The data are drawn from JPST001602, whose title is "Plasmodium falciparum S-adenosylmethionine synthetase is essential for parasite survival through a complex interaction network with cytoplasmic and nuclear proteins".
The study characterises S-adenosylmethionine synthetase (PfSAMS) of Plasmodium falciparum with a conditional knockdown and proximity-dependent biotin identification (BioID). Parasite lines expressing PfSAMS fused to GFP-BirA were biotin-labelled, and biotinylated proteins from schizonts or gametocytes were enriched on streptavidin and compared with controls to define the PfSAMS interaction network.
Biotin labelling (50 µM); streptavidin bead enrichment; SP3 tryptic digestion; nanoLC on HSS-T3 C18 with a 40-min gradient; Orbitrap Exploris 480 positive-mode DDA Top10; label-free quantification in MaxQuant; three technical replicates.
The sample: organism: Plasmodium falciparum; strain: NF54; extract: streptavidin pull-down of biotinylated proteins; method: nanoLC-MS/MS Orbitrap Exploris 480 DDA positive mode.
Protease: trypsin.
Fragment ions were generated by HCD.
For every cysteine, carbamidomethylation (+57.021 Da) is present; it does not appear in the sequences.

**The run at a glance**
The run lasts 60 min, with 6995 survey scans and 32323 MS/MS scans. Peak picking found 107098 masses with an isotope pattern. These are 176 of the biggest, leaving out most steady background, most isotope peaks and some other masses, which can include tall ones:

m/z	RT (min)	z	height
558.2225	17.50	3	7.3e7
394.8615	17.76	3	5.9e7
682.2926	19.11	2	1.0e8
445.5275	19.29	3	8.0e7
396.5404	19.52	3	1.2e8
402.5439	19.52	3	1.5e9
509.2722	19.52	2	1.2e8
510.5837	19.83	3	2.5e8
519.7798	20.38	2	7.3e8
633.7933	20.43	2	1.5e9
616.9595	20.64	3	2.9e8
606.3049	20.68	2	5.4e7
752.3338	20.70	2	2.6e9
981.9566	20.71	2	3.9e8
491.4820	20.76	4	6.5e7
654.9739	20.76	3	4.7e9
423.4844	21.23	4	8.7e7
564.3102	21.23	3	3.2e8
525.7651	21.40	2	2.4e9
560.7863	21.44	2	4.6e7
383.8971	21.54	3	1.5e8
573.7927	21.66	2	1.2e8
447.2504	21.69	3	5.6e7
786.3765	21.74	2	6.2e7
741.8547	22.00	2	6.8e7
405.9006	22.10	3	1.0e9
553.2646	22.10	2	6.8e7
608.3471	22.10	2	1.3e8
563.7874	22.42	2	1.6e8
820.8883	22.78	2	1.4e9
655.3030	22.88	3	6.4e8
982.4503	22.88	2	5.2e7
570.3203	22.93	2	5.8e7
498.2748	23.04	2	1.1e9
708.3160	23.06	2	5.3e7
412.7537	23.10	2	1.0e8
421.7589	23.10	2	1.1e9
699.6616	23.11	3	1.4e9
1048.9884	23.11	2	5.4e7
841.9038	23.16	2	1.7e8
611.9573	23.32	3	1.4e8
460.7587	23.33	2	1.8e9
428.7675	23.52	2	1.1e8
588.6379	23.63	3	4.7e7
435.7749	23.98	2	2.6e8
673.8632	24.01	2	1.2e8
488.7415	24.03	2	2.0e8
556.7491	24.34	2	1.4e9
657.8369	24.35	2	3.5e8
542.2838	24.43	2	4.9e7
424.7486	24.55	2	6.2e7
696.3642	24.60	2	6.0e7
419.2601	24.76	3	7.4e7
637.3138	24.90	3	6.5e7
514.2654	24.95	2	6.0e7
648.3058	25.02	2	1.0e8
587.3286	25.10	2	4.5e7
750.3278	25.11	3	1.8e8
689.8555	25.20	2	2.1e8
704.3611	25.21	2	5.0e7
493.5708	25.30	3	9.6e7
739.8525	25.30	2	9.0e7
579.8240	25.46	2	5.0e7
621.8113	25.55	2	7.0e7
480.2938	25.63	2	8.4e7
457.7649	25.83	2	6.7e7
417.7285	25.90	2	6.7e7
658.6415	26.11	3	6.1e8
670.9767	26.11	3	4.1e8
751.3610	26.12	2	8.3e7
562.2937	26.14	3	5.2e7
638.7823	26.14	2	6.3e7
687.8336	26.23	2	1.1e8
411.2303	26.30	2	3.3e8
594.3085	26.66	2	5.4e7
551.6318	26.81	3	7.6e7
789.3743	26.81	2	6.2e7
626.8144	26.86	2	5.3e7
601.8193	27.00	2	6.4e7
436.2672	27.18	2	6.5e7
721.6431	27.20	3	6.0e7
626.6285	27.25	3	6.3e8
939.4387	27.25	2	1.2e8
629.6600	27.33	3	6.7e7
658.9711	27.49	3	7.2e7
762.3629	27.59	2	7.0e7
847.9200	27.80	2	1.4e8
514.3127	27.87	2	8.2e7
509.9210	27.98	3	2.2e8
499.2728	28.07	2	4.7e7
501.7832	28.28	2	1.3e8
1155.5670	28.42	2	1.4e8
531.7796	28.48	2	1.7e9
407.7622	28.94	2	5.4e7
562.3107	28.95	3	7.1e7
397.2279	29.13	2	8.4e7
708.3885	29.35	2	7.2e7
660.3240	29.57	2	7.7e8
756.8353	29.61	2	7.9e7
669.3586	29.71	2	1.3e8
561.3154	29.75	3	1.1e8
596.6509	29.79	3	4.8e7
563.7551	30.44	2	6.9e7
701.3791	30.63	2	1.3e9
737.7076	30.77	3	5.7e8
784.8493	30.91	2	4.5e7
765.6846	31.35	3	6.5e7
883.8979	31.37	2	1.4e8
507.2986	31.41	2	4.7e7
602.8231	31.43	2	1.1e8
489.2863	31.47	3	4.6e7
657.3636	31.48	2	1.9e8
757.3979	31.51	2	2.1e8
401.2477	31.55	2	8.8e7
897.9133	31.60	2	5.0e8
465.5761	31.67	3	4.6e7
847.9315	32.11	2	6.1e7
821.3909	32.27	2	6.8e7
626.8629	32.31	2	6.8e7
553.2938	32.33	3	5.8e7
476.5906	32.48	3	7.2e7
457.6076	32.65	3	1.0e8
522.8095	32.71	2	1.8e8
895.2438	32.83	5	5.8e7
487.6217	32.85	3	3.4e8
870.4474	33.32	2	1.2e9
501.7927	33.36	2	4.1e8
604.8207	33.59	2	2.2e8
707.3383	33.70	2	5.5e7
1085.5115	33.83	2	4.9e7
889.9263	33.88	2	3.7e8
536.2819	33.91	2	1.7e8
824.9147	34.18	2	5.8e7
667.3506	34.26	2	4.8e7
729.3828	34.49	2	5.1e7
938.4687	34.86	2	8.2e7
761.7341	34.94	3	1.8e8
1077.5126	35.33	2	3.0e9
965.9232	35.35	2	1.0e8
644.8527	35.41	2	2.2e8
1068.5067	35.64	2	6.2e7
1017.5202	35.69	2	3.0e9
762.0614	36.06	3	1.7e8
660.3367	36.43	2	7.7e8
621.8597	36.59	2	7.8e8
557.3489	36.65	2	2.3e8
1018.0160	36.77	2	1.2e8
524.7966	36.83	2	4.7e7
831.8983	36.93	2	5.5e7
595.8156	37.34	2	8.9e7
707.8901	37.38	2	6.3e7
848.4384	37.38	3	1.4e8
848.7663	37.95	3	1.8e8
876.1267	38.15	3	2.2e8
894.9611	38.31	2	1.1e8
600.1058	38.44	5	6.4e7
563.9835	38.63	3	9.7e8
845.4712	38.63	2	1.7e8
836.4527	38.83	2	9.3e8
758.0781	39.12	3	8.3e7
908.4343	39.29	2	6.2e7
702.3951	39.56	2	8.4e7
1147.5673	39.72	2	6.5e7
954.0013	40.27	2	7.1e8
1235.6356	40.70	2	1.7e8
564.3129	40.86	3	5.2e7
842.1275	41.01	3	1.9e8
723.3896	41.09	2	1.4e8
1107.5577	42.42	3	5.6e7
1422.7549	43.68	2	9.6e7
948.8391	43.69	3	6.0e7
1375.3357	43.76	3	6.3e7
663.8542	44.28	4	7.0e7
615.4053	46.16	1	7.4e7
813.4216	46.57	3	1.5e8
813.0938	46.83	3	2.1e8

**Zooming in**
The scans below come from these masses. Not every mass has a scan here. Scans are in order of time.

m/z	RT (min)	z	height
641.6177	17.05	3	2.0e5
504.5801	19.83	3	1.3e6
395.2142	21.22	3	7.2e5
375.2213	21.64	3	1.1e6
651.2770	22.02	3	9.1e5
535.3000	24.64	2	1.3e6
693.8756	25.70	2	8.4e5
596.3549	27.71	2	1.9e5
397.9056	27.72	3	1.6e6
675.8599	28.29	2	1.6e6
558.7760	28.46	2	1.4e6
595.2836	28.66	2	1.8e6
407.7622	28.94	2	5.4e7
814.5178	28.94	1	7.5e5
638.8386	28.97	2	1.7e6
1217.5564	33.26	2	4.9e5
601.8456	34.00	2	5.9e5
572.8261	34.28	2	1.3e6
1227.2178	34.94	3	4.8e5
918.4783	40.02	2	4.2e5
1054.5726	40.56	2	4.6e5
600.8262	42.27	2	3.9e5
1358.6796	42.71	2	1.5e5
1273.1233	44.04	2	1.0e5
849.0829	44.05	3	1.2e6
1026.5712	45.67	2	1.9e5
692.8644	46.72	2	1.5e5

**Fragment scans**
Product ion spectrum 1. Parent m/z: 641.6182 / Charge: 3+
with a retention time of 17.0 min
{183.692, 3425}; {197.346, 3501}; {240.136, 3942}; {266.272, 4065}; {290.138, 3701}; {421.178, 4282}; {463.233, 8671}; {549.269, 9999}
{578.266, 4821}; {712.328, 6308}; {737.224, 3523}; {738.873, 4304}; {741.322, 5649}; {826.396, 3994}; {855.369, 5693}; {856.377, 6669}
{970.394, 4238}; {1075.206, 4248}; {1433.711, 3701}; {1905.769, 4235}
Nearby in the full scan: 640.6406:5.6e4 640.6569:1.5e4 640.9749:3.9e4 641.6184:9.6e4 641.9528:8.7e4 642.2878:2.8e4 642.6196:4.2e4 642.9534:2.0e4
Ions assigned: y4 = 463.23 | y5 +D = 578.27 | y6 +Y = 741.32 | y7 +N = 855.37 | b4 = 549.27 | b5 +Y = 712.33 | b2-NH3 = 240.14
Best hit: KQEYYNQNNYDCGVK [0.90]

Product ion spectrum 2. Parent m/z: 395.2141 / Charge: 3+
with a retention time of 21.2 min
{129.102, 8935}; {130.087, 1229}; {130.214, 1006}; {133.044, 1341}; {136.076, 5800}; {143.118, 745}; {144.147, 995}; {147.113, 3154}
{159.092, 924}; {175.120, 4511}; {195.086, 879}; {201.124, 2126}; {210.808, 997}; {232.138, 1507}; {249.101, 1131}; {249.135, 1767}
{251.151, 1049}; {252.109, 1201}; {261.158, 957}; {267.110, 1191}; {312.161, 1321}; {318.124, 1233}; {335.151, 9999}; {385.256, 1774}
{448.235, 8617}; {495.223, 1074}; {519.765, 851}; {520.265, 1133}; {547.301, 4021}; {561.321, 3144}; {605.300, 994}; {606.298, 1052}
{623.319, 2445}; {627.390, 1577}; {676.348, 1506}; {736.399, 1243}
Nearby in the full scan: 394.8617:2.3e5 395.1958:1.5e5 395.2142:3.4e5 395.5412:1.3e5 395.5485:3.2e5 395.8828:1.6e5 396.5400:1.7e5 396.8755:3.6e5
Ions assigned: y1 +R = 175.12 | y2 +C = 335.15 | y3 +I = 448.24 | y4 +L = 561.32 | y5 +D = 676.35 | b5 = 623.32 | b5 2+ = 312.16 | b6 +L = 736.40 | y2-NH3 = 318.12 | b2-NH3 = 249.14 | b5-H2O = 605.30 | int HE-H2O = 249.10 | int HE = 267.11 | int HELD = 495.22 | imm(C(cam)) = 133.04
Best hit: KHELDLICR [0.99]

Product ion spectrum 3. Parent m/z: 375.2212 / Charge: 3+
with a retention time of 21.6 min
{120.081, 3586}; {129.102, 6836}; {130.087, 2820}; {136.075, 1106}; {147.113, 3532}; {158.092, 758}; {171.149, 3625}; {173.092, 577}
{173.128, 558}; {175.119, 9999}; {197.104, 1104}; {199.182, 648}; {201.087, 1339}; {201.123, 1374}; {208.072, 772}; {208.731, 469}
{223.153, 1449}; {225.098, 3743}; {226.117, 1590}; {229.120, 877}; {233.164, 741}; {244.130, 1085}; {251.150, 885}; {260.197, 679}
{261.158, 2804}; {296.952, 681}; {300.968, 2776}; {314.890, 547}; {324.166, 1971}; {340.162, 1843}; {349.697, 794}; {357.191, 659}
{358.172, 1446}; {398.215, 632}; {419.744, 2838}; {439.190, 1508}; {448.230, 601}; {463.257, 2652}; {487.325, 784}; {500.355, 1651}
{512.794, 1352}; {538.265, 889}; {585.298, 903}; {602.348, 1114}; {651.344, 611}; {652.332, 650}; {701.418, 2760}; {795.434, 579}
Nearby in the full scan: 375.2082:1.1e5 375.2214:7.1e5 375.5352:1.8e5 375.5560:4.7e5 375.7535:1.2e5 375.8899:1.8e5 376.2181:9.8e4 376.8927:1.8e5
Ions assigned: y1 +K = 147.11 | y2 +N = 261.16 | y4 +IL = 487.33 | y5 +D = 602.35 | y6 +V = 701.42 | y7 2+ +H = 419.74 | y8 2+ +S = 463.26 | y9 2+ +V = 512.79 | y1-H2O = 129.10 | y1-NH3 = 130.09 | y2-NH3 = 244.13 | a2 = 171.15 | int VSH = 324.17 | int SHVD = 439.19
Best hit: VVSHVDILNK [0.99]

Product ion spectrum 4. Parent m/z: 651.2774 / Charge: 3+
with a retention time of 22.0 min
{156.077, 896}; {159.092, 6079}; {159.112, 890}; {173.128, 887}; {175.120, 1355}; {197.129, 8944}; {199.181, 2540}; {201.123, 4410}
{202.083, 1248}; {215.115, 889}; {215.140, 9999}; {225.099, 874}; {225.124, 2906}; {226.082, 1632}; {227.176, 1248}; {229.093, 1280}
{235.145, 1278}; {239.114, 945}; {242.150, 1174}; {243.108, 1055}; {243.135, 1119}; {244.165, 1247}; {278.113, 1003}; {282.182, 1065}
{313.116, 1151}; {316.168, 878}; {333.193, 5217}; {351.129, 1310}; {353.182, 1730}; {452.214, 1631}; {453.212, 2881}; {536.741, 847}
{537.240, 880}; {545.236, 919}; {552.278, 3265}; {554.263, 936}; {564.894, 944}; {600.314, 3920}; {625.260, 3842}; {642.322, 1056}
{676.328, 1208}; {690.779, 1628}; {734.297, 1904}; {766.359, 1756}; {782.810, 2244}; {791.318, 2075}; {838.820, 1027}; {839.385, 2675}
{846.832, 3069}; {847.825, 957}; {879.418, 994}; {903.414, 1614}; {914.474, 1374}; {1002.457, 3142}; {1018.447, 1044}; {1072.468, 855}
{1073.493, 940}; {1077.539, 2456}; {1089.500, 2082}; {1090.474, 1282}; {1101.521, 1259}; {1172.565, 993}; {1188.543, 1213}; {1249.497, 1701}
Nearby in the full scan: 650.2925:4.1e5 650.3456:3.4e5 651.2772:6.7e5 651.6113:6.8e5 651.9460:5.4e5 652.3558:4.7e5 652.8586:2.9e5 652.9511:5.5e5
Ions assigned: y2 +WK = 333.19 | y6 = 766.36 | y7 +H = 903.41 | y7 2+ = 452.21 | y8 +D = 1018.45 | y9 +A = 1089.50 | y9 2+ = 545.24 | y10 +C = 1249.50 | y10 2+ = 625.26 | y11 2+ +M = 690.78 | y12 2+ +S = 734.30 | y13 2+ +N = 791.32 | b2 +EL = 243.14 | y2-NH3 = 316.17 | y9-NH3 = 1072.47 | y13-NH3 2+ = 782.81 | y14-NH3 2+ = 846.83 | b2-H2O = 225.12 | b3-H2O = 353.18 | b5-H2O = 554.26 | a2 = 215.14 | int NS = 202.08 | int QN-CO = 215.12 | int LQ = 242.15 | int QN = 243.11 | imm(W) = 159.09
Best hit: ELQNSMCADHCSSVWK [0.99]

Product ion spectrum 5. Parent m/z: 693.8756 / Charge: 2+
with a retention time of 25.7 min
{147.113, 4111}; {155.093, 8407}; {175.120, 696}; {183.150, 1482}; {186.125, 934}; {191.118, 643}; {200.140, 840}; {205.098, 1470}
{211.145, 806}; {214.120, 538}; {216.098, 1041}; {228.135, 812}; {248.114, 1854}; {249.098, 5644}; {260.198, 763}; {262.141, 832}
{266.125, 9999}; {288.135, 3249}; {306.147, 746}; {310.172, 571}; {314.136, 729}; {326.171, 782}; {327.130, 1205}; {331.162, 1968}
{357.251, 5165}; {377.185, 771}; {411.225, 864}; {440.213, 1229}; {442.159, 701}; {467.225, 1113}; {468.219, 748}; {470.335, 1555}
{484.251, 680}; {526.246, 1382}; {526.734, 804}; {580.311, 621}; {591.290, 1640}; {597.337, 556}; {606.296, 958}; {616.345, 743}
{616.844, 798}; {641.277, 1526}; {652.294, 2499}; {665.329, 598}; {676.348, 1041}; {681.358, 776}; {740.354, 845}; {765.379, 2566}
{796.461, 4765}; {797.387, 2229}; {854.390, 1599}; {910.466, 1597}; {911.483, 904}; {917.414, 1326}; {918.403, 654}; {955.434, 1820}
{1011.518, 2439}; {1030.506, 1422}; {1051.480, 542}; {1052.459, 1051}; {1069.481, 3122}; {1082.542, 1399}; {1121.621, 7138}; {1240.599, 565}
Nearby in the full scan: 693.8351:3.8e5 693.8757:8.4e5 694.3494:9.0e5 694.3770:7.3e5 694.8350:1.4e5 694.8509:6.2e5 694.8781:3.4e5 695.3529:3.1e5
Ions assigned: y1 +K = 147.11 | y2 +L = 260.20 | y3 +P = 357.25 | y4 +I = 470.34 | y7 +PND = 796.46 | y8 +D = 911.48 | y10 +PI = 1121.62 | b2 +HQ = 266.13 | b5 +PID = 591.29 | b8 +PND = 917.41 | b9 +I = 1030.51 | y11-H2O 2+ = 616.35 | b2-H2O = 248.11 | b2-NH3 = 249.10 | int PI-CO = 183.15 | int PI = 211.15 | int PID = 326.17 | int DPN = 327.13 | int IDPN = 440.21 | int DPND = 442.16 | int PIDPND = 652.29 | y11-H2O 2+ isotope = 616.84
Best hit: HQPIDPNDIPLK [0.99]
Apparently also in the isolation window: FGINTNVDDTYK/2 at m/z 693.83, with b2 = 205.10 | y3 = 411.23 | y5 = 641.28 | y6 = 740.35 | y7 = 854.39 | y8 = 955.43 | y9 = 1069.48

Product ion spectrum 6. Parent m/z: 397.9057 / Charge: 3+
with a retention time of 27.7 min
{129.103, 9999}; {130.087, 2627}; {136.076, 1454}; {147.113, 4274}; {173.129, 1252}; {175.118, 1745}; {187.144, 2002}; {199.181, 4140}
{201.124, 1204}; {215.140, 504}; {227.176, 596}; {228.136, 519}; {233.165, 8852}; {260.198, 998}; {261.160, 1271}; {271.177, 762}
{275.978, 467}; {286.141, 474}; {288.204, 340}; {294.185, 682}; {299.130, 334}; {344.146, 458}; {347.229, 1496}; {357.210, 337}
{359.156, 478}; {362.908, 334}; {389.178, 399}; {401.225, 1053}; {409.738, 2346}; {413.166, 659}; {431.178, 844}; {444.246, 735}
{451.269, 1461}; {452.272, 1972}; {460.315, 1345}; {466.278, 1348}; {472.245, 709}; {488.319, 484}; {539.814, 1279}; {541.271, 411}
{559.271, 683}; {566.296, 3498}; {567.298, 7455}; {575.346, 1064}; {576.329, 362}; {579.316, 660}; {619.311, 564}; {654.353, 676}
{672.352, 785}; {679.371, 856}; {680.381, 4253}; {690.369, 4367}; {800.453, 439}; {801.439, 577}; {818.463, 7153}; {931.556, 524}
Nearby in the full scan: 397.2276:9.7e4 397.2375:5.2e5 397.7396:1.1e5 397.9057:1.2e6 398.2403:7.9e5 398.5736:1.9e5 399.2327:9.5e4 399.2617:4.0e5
Ions assigned: y1 +K = 147.11 | y2 +I = 260.20 | y3 +S = 347.23 | y4 +I = 460.32 | y5 +D = 575.35 | y6 +D = 690.37 | y7 +K = 818.46 | y7 2+ = 409.74 | y8 +I = 931.56 | y8 2+ = 466.28 | y9 2+ +F = 539.81 | b2 +IF = 261.16 | y1-H2O = 129.10 | y1-NH3 = 130.09 | y6-H2O = 672.35 | y7-H2O = 800.45 | y7-NH3 = 801.44 | y7-NH3 2+ = 401.23 | a2 = 233.17 | int IS-CO = 173.13 | int IS = 201.12 | int DDI = 344.15 | int KDD = 359.16 | int DDIS = 431.18 | int IKDD = 472.25
Best hit: IFIKDDISIK [0.99]

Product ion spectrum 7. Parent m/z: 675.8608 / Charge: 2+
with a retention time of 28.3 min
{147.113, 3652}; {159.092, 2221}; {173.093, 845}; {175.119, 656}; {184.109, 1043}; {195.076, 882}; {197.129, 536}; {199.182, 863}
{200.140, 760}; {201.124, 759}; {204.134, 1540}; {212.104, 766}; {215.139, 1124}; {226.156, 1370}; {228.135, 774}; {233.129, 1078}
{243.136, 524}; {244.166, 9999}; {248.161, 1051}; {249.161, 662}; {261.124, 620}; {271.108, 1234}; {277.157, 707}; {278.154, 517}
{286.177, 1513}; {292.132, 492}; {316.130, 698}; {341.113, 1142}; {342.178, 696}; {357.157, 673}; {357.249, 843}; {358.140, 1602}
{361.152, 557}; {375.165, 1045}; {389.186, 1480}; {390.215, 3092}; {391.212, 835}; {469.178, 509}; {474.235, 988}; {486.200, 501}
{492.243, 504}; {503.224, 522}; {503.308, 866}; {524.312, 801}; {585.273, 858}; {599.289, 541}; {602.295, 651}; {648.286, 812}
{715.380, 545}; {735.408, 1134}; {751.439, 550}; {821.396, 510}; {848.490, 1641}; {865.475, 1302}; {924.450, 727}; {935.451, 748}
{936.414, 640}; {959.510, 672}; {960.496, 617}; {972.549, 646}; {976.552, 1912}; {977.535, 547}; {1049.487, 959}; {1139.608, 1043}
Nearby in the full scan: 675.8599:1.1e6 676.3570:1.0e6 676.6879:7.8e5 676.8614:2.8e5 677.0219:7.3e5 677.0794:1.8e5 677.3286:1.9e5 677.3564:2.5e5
Ions assigned: y1 +K = 147.11 | y2 +P = 244.17 | y3 +I = 357.25 | y6 +NYT = 735.41 | y7 +L = 848.49 | y8 +Q = 976.55 | y9 +Y = 1139.61 | b2 +NP = 212.10 | b3 +Y = 375.17 | b4 +Q = 503.22 | y2-H2O = 226.16 | y8-NH3 = 959.51 | b2-NH3 = 195.08 | b3-H2O = 357.16 | b3-NH3 = 358.14 | b4-NH3 = 486.20 | b5-NH3 = 599.29 | a2 = 184.11 | int TI-H2O = 197.13 | int LN-CO = 200.14 | int TI = 215.14 | int LN = 228.14 | int PY-CO = 233.13 | int PY = 261.12 | int YQ = 292.13 | int PYQ = 389.19 | int LNYT = 492.24
Best hit: NPYQLNYTIPK [0.99]
Apparently also in the isolation window: IPVHMNENNLNNIYITK/3 at m/z 676.35, with y2 = 248.16 | y4 = 524.31 | y6 = 751.44 | b7 = 821.40 | y7 = 865.48 | b9 = 1049.49

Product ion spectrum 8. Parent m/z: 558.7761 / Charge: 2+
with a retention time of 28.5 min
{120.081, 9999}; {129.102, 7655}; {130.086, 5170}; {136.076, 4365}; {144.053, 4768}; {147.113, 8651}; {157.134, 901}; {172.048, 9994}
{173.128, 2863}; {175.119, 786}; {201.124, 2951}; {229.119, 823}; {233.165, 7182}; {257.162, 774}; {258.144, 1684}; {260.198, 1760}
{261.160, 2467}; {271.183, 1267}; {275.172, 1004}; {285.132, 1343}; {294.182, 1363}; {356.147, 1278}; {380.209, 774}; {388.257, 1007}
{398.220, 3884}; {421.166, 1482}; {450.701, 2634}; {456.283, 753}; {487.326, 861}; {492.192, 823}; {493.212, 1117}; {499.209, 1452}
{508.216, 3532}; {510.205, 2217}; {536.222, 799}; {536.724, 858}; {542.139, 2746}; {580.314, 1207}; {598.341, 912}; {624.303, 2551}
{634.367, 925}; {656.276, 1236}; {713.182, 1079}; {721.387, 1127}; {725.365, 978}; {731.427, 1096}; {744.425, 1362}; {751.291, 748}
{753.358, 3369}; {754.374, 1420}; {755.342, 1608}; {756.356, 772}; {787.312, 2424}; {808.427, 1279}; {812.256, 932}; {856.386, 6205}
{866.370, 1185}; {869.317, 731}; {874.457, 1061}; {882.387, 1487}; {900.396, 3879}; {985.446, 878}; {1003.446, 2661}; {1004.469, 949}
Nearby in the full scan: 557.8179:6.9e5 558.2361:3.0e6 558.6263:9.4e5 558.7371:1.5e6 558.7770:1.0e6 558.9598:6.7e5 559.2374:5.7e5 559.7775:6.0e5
Ions assigned: y1 +K = 147.11 | y2 +F = 294.18 | y5 +SNE = 624.30 | y6 +M = 755.34 | y7 +T = 856.39 | y8 +F = 1003.45 | b2 +IF = 261.16 | y1-H2O = 129.10 | y1-NH3 = 130.09 | y8-H2O = 985.45 | a2 = 233.17 | imm(F) = 120.08
Best hit: IFTMSNEFK [0.99]
Apparently also in the isolation window: LFHPEEISSM(ox)VLQK/3 at m/z 558.63, with y2 = 275.17 | y3 = 388.26 | b3 = 398.22 | y4 = 487.33 | y6 = 721.39 | b6 = 753.36 | y7 = 808.43

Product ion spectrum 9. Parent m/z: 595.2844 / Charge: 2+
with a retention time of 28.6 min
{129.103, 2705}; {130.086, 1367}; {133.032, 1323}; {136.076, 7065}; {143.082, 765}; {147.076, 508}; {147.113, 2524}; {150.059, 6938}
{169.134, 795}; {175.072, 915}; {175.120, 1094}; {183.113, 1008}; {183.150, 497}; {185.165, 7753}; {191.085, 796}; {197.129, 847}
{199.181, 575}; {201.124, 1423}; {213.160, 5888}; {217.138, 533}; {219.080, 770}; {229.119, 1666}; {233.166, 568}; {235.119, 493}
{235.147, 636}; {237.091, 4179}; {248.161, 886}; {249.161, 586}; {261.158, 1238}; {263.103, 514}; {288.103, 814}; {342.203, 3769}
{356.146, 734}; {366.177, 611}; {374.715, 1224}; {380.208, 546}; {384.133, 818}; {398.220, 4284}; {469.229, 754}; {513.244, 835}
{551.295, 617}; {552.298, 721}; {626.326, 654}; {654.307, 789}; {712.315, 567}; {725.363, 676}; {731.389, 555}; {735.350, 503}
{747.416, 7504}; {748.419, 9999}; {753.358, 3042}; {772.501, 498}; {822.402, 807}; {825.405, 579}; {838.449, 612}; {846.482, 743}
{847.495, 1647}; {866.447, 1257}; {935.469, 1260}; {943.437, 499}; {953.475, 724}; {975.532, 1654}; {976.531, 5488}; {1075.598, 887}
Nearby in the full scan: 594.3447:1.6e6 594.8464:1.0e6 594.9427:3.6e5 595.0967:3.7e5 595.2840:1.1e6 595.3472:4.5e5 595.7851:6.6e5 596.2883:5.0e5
Ions assigned: y1 +M = 150.06 | y2 +S = 237.09 | b2 +LF = 261.16 | b3 +H = 398.22 | b6 +PEE = 753.36 | b7 +I = 866.45 | b8 +S = 953.48 | y2-H2O = 219.08 | b3-H2O = 380.21 | b6-H2O = 735.35 | b8-H2O = 935.47 | a2 = 233.17 | a6 = 725.36 | a7 = 838.45 | int PEE = 356.15 | int PEEI = 469.23
Best hit: LFHPEEISSM [0.99]

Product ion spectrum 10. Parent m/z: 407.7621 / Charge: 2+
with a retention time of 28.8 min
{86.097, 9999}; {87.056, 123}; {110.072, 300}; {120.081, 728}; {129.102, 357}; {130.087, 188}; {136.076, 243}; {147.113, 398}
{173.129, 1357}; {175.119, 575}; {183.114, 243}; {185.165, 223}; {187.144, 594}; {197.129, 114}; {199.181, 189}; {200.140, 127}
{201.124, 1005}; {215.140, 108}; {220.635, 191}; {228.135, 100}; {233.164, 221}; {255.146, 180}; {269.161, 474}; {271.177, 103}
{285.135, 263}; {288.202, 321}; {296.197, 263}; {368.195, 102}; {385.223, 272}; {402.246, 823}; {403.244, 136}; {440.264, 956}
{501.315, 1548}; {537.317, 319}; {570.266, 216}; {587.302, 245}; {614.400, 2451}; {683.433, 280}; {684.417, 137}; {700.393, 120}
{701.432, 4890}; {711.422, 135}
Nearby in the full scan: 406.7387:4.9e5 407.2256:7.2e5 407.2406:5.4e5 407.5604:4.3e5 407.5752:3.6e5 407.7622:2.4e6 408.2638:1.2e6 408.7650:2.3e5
Ions assigned: y1 +R = 175.12 | y2 +L = 288.20 | y3 +N = 402.25 | y4 +V = 501.32 | y5 +L = 614.40 | y6 +S = 701.43 | b2 +IS = 201.12 | y2-NH3 = 271.18 | y3-NH3 = 385.22 | b2-H2O = 183.11 | b3-H2O = 296.20 | a2 = 173.13 | int NL-CO = 200.14 | int NL = 228.14 | imm(L/I) = 86.10 | imm(N) = 87.06
Best hit: ISLVNLR [0.99]

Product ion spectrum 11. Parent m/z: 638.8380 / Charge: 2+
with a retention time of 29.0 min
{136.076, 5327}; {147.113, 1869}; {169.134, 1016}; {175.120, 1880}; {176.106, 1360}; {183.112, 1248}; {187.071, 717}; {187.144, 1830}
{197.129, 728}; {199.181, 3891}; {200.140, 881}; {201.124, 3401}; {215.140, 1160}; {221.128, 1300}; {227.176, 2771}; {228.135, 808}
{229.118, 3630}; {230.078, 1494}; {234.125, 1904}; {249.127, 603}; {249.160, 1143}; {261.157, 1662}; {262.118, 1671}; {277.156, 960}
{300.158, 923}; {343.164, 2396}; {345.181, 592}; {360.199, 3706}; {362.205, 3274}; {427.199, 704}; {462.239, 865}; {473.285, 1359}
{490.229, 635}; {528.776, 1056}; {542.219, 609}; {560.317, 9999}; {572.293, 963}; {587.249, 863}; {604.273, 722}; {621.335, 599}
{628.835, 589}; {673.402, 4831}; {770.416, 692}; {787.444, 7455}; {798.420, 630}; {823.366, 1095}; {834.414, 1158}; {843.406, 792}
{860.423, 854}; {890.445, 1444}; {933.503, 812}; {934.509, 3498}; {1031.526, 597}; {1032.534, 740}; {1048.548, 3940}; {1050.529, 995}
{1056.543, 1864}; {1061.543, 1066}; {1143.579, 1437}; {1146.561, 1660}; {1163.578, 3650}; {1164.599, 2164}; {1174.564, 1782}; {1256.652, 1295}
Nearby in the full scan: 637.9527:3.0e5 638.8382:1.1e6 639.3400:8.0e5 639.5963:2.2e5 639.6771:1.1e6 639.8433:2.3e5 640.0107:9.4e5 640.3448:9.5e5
Ions assigned: y1 +R = 175.12 | y3 +GQ = 360.20 | y4 +I = 473.29 | y5 +S = 560.32 | y6 +I = 673.40 | y7 +N = 787.44 | y8 +F = 934.51 | y9 +N = 1048.55 | y10 +D = 1163.58 | b2 +ID = 229.12 | b3 +N = 343.16 | b4 +F = 490.23 | b5 +N = 604.27 | y7-NH3 = 770.42 | y9-NH3 = 1031.53 | y10-NH3 = 1146.56 | b5-NH3 = 587.25 | a2 = 201.12 | int NI-CO = 200.14 | int NI = 228.14 | int DN = 230.08 | int NF-CO = 234.13 | int NF = 262.12 | y9-NH3 isotope = 1032.53
Best hit: IDNFNISIGQR [0.99]

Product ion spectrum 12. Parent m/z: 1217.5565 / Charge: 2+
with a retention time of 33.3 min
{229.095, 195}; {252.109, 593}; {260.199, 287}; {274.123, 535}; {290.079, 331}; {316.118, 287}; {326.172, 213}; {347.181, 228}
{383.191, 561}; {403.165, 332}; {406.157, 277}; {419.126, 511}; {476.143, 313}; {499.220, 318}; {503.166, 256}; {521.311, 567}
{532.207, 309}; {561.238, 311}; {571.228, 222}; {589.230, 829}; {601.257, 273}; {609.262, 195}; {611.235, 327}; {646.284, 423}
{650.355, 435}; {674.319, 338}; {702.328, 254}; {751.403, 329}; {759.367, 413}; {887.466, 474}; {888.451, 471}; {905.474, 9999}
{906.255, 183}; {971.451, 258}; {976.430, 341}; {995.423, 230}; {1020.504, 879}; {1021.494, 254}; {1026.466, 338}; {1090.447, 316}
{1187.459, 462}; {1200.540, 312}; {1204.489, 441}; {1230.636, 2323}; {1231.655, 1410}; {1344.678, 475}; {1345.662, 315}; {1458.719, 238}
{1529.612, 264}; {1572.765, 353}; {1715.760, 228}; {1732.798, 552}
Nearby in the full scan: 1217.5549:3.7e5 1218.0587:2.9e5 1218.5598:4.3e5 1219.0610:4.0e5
Ions assigned: y2 +LK = 260.20 | y4 +NF = 521.31 | y5 +E = 650.36 | y6 +T = 751.40 | y8 +PG = 905.47 | y9 +D = 1020.50 | y11 +PL = 1230.64 | y12 +N = 1344.68 | y13 +N = 1458.72 | y14 +N = 1572.77 | y15 +C = 1732.80 | b2 +IC = 274.12 | b3 +E = 403.17 | b4 +E = 532.21 | b5 +G = 589.23 | b9 = 1090.45 | b10 +N = 1204.49 | y8-H2O = 887.47 | y8-NH3 = 888.45 | y15-NH3 = 1715.76 | b5-H2O = 571.23 | b10-NH3 = 1187.46 | a5 = 561.24 | int NN = 229.10 | int CE = 290.08 | int PLD = 326.17 | int LDPG = 383.19 | int CEE = 419.13 | int CEEG = 476.14 | int CNNN = 503.17 | int PGTENF = 646.28
Best hit: ICEEGICNNNPLDPGTENFLK [0.99]

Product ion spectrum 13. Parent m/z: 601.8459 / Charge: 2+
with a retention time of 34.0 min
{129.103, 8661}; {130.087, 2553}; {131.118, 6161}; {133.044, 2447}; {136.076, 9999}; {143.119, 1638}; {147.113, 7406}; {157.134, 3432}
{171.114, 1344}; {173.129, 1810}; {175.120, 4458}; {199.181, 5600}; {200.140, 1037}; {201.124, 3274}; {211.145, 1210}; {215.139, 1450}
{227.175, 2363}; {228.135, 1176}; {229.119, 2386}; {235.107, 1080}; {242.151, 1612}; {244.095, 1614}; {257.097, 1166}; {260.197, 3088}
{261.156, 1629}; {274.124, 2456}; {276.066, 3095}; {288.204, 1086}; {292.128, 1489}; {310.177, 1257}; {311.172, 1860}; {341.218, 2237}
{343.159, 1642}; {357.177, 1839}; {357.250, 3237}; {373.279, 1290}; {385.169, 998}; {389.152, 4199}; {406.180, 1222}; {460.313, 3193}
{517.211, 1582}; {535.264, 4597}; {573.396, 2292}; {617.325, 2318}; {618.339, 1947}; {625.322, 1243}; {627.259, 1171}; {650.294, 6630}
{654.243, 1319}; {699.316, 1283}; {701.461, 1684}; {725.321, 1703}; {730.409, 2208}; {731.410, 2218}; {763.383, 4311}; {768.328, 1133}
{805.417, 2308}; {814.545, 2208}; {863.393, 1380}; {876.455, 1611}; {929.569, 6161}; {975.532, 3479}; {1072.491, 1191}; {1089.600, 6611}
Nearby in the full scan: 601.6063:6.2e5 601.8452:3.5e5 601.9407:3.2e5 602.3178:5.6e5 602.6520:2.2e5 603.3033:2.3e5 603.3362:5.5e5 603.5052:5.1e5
Ions assigned: y1 +K = 147.11 | y2 +L = 260.20 | y3 +I = 373.28 | y4 +S = 460.31 | y5 +I = 573.40 | y6 +Q = 701.46 | y7 +L = 814.55 | y8 +D = 929.57 | y9 +C = 1089.60 | b2 +IC = 274.12 | b3 +D = 389.15 | y1-H2O = 129.10 | y1-NH3 = 130.09 | int DLQ = 357.18 | int CDLQ = 517.21 | imm(C(cam)) = 133.04
Best hit: ICDLQISILK [0.99]

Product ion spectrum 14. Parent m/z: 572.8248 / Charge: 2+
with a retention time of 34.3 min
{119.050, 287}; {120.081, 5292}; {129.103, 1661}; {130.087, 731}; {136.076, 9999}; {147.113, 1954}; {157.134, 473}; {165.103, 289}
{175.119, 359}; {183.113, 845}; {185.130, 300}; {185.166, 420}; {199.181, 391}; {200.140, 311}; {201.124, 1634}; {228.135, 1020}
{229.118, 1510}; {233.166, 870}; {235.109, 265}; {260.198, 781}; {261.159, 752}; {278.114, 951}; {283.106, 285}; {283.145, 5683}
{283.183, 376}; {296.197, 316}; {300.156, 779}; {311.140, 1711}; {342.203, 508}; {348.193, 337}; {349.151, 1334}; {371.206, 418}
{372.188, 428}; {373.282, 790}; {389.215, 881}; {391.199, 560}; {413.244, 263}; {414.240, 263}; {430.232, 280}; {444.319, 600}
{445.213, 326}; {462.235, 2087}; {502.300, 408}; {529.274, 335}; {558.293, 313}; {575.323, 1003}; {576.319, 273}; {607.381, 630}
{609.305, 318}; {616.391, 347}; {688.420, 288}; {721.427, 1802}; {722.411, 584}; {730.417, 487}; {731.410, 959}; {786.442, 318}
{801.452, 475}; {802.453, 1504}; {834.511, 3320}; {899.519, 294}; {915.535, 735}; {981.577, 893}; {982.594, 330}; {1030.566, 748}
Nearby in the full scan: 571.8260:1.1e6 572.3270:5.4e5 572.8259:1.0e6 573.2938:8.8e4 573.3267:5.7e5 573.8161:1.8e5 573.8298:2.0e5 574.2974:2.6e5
Ions assigned: y1 +K = 147.11 | y2 +I = 260.20 | y3 +I = 373.28 | y4 +A = 444.32 | y5 +Y = 607.38 | y6 +N = 721.43 | y7 +I = 834.51 | y8 +F = 981.58 | b2 +YF = 311.14 | y1-H2O = 129.10 | y1-NH3 = 130.09 | a2 = 283.15 | int AI-CO = 157.13 | int AI = 185.13 | int IN-CO = 200.14 | int IN = 228.14 | int FI-CO = 233.17 | int YA = 235.11 | int FI = 261.16 | int NY = 278.11 | int YAI = 348.19 | int NYA = 349.15 | int INY = 391.20 | int INYA = 462.24 | imm(F) = 120.08 | imm(Y) = 136.08
Best hit: YFINYAIIK [0.99]

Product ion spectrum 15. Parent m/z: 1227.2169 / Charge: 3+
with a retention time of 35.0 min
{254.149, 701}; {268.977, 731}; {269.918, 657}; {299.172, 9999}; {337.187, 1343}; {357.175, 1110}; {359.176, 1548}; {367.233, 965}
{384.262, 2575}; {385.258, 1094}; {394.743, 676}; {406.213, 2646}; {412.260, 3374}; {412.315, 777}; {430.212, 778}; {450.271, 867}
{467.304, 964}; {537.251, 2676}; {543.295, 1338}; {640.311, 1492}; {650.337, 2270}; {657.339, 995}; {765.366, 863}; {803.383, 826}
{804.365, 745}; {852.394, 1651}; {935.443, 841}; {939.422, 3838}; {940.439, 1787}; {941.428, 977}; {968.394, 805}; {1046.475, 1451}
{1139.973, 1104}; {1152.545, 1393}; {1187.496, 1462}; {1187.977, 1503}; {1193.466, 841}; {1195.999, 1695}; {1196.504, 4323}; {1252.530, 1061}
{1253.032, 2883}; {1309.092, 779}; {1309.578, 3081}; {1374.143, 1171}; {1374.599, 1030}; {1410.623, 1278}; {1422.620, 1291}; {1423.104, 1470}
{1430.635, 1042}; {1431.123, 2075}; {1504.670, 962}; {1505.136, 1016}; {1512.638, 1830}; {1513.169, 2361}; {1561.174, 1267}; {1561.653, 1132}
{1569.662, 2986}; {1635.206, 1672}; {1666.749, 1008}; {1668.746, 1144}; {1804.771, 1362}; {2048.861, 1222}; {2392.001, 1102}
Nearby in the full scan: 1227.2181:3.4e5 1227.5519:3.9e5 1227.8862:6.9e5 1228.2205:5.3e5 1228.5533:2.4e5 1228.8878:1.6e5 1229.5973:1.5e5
Ions assigned: y3 +CVK = 406.21 | y4 +M = 537.25 | y5 +I = 650.34 | y6 +D = 765.37 | y7 +S = 852.39 | y8 +S = 939.42 | y10 +NV = 1152.55 | y14 = 1666.75 | y20 2+ = 1196.00 | y21 2+ +I = 1252.53 | y22 2+ +L = 1309.09 | y24 2+ +NE = 1430.64 | b3 +LAN = 299.17 | b4 +L = 412.26 | b5 +M = 543.30 | b6 +N = 657.34 | y20-NH3 2+ = 1187.50 | b6-NH3 = 640.31 | b7-NH3 = 803.38 | b9-NH3 = 1046.48 | a4 = 384.26 | int NEL = 357.18 | int NLM = 359.18 | int ANLM = 430.21 | y20 2+ isotope = 1196.50 | y21 2+ isotope = 1253.03
Best hit: LANLMNYNELINNDDEHEQEQNVSSDIMCVK [0.99]

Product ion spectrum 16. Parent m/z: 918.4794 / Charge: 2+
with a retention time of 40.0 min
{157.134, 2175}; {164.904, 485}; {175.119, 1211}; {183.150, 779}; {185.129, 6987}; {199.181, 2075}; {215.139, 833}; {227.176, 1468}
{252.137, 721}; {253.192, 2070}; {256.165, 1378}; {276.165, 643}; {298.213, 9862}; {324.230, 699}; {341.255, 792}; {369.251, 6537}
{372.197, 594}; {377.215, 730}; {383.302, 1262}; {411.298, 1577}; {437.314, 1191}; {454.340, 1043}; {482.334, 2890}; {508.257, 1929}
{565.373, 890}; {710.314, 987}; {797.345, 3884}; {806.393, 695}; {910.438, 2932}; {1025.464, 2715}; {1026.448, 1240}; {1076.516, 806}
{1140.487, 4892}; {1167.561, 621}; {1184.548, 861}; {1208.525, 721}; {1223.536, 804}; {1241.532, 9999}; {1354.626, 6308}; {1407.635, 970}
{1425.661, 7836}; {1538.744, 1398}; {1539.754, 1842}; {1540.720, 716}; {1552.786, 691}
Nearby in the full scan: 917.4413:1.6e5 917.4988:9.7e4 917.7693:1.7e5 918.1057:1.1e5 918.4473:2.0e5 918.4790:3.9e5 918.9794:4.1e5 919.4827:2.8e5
Ions assigned: nothing assigned
Best hit: no peptide assigned

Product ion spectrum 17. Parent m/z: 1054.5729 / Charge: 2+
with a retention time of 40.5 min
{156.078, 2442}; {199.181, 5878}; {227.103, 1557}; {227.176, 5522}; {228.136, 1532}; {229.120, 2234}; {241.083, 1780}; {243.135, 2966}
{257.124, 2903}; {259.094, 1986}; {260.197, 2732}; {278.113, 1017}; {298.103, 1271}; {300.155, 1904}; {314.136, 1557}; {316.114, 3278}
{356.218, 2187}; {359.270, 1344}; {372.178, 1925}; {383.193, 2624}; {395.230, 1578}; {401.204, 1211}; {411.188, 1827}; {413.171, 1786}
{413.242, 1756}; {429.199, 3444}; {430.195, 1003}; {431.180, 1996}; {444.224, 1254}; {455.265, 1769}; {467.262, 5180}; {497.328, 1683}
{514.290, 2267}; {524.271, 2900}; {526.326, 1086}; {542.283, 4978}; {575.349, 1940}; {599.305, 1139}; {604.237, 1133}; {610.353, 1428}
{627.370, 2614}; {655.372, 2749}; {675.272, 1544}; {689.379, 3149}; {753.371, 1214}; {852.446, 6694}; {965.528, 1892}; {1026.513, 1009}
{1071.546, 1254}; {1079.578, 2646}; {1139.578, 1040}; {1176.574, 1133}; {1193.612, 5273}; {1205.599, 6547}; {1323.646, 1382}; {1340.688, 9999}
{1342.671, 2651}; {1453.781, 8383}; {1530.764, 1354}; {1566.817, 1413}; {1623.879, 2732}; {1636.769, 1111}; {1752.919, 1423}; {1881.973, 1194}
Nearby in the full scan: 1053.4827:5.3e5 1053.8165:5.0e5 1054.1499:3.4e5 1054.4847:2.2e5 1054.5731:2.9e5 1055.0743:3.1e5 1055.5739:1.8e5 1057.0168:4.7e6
Ions assigned: y2 +IK = 260.20 | y3 +V = 359.27 | y5 +SE = 575.35 | y6 +N = 689.38 | y7 +Y = 852.45 | y8 +I = 965.53 | y9 +N = 1079.58 | y10 +N = 1193.61 | y11 +F = 1340.69 | y12 +L = 1453.78 | y14 +GI = 1623.88 | y15 +E = 1752.92 | y16 +E = 1881.97 | b2 +IL = 227.18 | b3 +E = 356.22 | b5 +EG = 542.28 | b6 +I = 655.37 | y10-NH3 = 1176.57 | y11-NH3 = 1323.65 | b5-H2O = 524.27 | a2 = 199.18 | a5 = 514.29 | a6 = 627.37 | int NI = 228.14 | int EV = 229.12 | int EE-H2O = 241.08 | int LE = 243.14 | int EE = 259.09 | int YN = 278.11 | int EEG-H2O = 298.10 | int EGI = 300.16 | int EEG = 316.11 | int LEE = 372.18 | int EGIL = 413.24 | int LEEG = 429.20 | int NSEV = 430.20
Best hit: ILEEGILFNNIYNSEVIK [0.99]

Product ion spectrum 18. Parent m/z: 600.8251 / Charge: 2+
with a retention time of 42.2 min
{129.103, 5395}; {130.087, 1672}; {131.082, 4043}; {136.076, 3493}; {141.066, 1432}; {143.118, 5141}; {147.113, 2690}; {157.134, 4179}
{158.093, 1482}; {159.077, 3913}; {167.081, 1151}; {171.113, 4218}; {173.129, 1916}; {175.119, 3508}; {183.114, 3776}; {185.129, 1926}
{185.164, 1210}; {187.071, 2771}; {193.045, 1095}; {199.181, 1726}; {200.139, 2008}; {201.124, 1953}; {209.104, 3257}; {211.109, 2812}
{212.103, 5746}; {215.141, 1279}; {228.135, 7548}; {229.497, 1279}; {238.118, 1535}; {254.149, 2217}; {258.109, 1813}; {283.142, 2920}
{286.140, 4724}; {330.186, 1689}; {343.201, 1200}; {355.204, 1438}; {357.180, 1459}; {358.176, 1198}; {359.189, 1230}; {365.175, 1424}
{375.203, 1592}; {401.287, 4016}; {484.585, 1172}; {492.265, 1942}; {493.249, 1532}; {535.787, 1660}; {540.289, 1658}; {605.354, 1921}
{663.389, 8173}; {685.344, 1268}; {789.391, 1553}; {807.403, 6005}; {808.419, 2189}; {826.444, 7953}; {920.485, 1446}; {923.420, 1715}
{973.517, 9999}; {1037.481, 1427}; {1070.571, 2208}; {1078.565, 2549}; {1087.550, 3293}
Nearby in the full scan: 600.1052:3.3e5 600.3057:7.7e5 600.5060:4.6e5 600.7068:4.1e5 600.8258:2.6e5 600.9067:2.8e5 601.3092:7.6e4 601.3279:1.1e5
Ions assigned: y1 +R = 175.12 | y3 +LL = 401.29 | y5 +FD = 663.39 | y6 +Y = 826.44 | y7 +F = 973.52 | y8 +N = 1087.55 | b2 +LN = 228.14 | b3 +F = 375.20 | b5 +YF = 685.34 | y1-NH3 = 158.09 | b2-NH3 = 211.11 | b3-NH3 = 358.18 | a2 = 200.14 | imm(Y) = 136.08
Best hit: LNFYFDLLR [0.99]
Apparently also in the isolation window: VADALTNAVAHVDDMPNALSALSDLHAHK/5 at m/z 600.11, with y1 = 147.11 | b2 = 171.11 | b3 = 286.14 | b4 = 357.18 | y4 = 492.27 | y5 = 605.35 | y10 = 1078.57

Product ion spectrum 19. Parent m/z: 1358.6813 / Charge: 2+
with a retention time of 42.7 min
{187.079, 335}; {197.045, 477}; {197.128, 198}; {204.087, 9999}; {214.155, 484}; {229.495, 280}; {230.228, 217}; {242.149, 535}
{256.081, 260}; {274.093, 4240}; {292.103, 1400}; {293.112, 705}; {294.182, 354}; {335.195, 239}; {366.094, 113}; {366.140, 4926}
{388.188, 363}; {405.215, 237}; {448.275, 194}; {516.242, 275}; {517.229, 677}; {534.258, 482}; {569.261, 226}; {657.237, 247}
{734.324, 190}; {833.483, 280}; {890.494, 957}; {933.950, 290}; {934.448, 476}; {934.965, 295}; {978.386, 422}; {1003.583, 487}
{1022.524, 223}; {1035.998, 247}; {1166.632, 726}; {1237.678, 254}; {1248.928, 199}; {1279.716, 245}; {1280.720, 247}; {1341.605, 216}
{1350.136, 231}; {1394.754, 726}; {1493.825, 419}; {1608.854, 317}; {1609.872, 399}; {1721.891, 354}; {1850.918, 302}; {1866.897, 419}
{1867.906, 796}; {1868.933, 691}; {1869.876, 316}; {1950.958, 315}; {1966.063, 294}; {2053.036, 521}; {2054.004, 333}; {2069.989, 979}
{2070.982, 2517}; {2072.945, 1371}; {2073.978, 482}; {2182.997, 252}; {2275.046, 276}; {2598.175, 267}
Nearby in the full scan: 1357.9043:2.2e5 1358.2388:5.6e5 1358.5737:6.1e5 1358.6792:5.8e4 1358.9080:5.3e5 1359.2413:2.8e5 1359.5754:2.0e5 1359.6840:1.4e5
Ions assigned: y3 +TSK = 335.20 | y4 +L = 448.28 | y8 = 833.48 | y9 +G = 890.49 | y10 +L = 1003.58 | y11 +Y = 1166.63 | y12 +I = 1279.72 | y13 +D = 1394.75 | y14 +V = 1493.83 | y15 +D = 1608.85 | b2 +QI = 242.15 | b3 +Y = 405.22 | b4 +E = 534.26 | b3-NH3 = 388.19 | b4-H2O = 516.24 | b4-NH3 = 517.23 | b6-H2O = 734.32 | b8-NH3 = 978.39 | a2 = 214.16 | y12 isotope = 1280.72
Best hit: QIYEMSNELDVDIYLGGTNLLTSK [0.99]

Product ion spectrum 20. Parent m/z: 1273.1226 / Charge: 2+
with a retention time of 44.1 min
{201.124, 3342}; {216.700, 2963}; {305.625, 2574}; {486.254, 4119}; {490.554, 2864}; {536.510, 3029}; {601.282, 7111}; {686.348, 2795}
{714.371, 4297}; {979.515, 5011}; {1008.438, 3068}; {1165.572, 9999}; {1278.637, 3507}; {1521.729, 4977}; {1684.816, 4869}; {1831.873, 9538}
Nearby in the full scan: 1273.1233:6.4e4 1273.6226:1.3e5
Ions assigned: y8 = 979.52 | y10 +GE = 1165.57 | y11 +I = 1278.64 | y13 +EN = 1521.73 | y14 +Y = 1684.82 | y15 +F = 1831.87 | b5 = 601.28 | b6 +I = 714.37 | a2 = 201.12 | int IKDE = 486.25
Best hit: DIKDEIFYENIGEFINDEITK [0.90]

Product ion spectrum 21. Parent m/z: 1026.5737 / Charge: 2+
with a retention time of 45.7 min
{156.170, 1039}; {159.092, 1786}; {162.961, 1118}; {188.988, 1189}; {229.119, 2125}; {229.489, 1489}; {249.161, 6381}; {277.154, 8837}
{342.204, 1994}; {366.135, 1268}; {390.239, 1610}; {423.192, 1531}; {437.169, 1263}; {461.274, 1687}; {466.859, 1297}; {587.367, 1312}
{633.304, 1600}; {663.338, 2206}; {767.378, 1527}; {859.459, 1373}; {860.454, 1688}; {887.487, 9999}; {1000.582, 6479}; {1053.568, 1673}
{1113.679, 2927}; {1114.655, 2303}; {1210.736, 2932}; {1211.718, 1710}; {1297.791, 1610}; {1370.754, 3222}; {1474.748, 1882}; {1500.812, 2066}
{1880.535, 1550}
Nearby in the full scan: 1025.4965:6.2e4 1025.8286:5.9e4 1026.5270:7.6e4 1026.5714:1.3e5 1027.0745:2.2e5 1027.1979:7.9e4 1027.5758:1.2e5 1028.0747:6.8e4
Ions assigned: y4 = 461.27 | y8 = 887.49 | y9 +I = 1000.58 | y12 +ALI = 1297.79 | b2 +YL = 277.15 | b3 +I = 390.24 | a2 = 249.16 | int YSDA = 437.17
Best hit: YLIYSDALIIPDTLLSNK [0.90]

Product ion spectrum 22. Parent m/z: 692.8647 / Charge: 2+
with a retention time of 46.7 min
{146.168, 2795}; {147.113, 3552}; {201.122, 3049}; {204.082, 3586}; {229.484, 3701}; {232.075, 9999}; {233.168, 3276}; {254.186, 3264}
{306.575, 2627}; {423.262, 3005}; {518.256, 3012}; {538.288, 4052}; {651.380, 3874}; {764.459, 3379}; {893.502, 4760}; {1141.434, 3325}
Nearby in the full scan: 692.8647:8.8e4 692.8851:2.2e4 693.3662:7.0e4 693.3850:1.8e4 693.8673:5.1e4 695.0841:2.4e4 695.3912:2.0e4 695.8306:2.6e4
Ions assigned: y1 +K = 147.11 | y3 +YL = 423.26 | y4 +D = 538.29 | y5 +L = 651.38 | y6 +I = 764.46 | y7 +E = 893.50 | b2 +AC = 232.08 | a2 = 204.08
Best hit: ACFLEILDYLK [0.99]

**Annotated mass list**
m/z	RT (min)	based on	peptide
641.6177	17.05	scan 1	KQEYYNQNNYDCGVK
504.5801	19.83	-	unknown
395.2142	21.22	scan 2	KHELDLICR
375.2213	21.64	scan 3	VVSHVDILNK
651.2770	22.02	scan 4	ELQNSMCADHCSSVWK
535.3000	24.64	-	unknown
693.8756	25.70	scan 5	HQPIDPNDIPLK
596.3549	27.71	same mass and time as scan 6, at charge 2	IFIKDDISIK
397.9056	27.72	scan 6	IFIKDDISIK
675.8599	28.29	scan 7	NPYQLNYTIPK
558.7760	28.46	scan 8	IFTMSNEFK
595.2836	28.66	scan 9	LFHPEEISSM
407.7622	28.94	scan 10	ISLVNLR
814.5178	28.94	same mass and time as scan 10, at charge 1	ISLVNLR
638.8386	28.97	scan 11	IDNFNISIGQR
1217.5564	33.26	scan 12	ICEEGICNNNPLDPGTENFLK
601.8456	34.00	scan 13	ICDLQISILK
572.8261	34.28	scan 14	YFINYAIIK
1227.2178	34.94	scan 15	LANLMNYNELINNDDEHEQEQNVSSDIMCVK
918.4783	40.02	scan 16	unknown
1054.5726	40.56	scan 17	ILEEGILFNNIYNSEVIK
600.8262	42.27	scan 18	LNFYFDLLR
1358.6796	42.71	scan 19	QIYEMSNELDVDIYLGGTNLLTSK
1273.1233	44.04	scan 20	DIKDEIFYENIGEFINDEITK
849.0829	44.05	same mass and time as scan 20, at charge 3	DIKDEIFYENIGEFINDEITK
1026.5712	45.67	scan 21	YLIYSDALIIPDTLLSNK
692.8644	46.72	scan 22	ACFLEILDYLK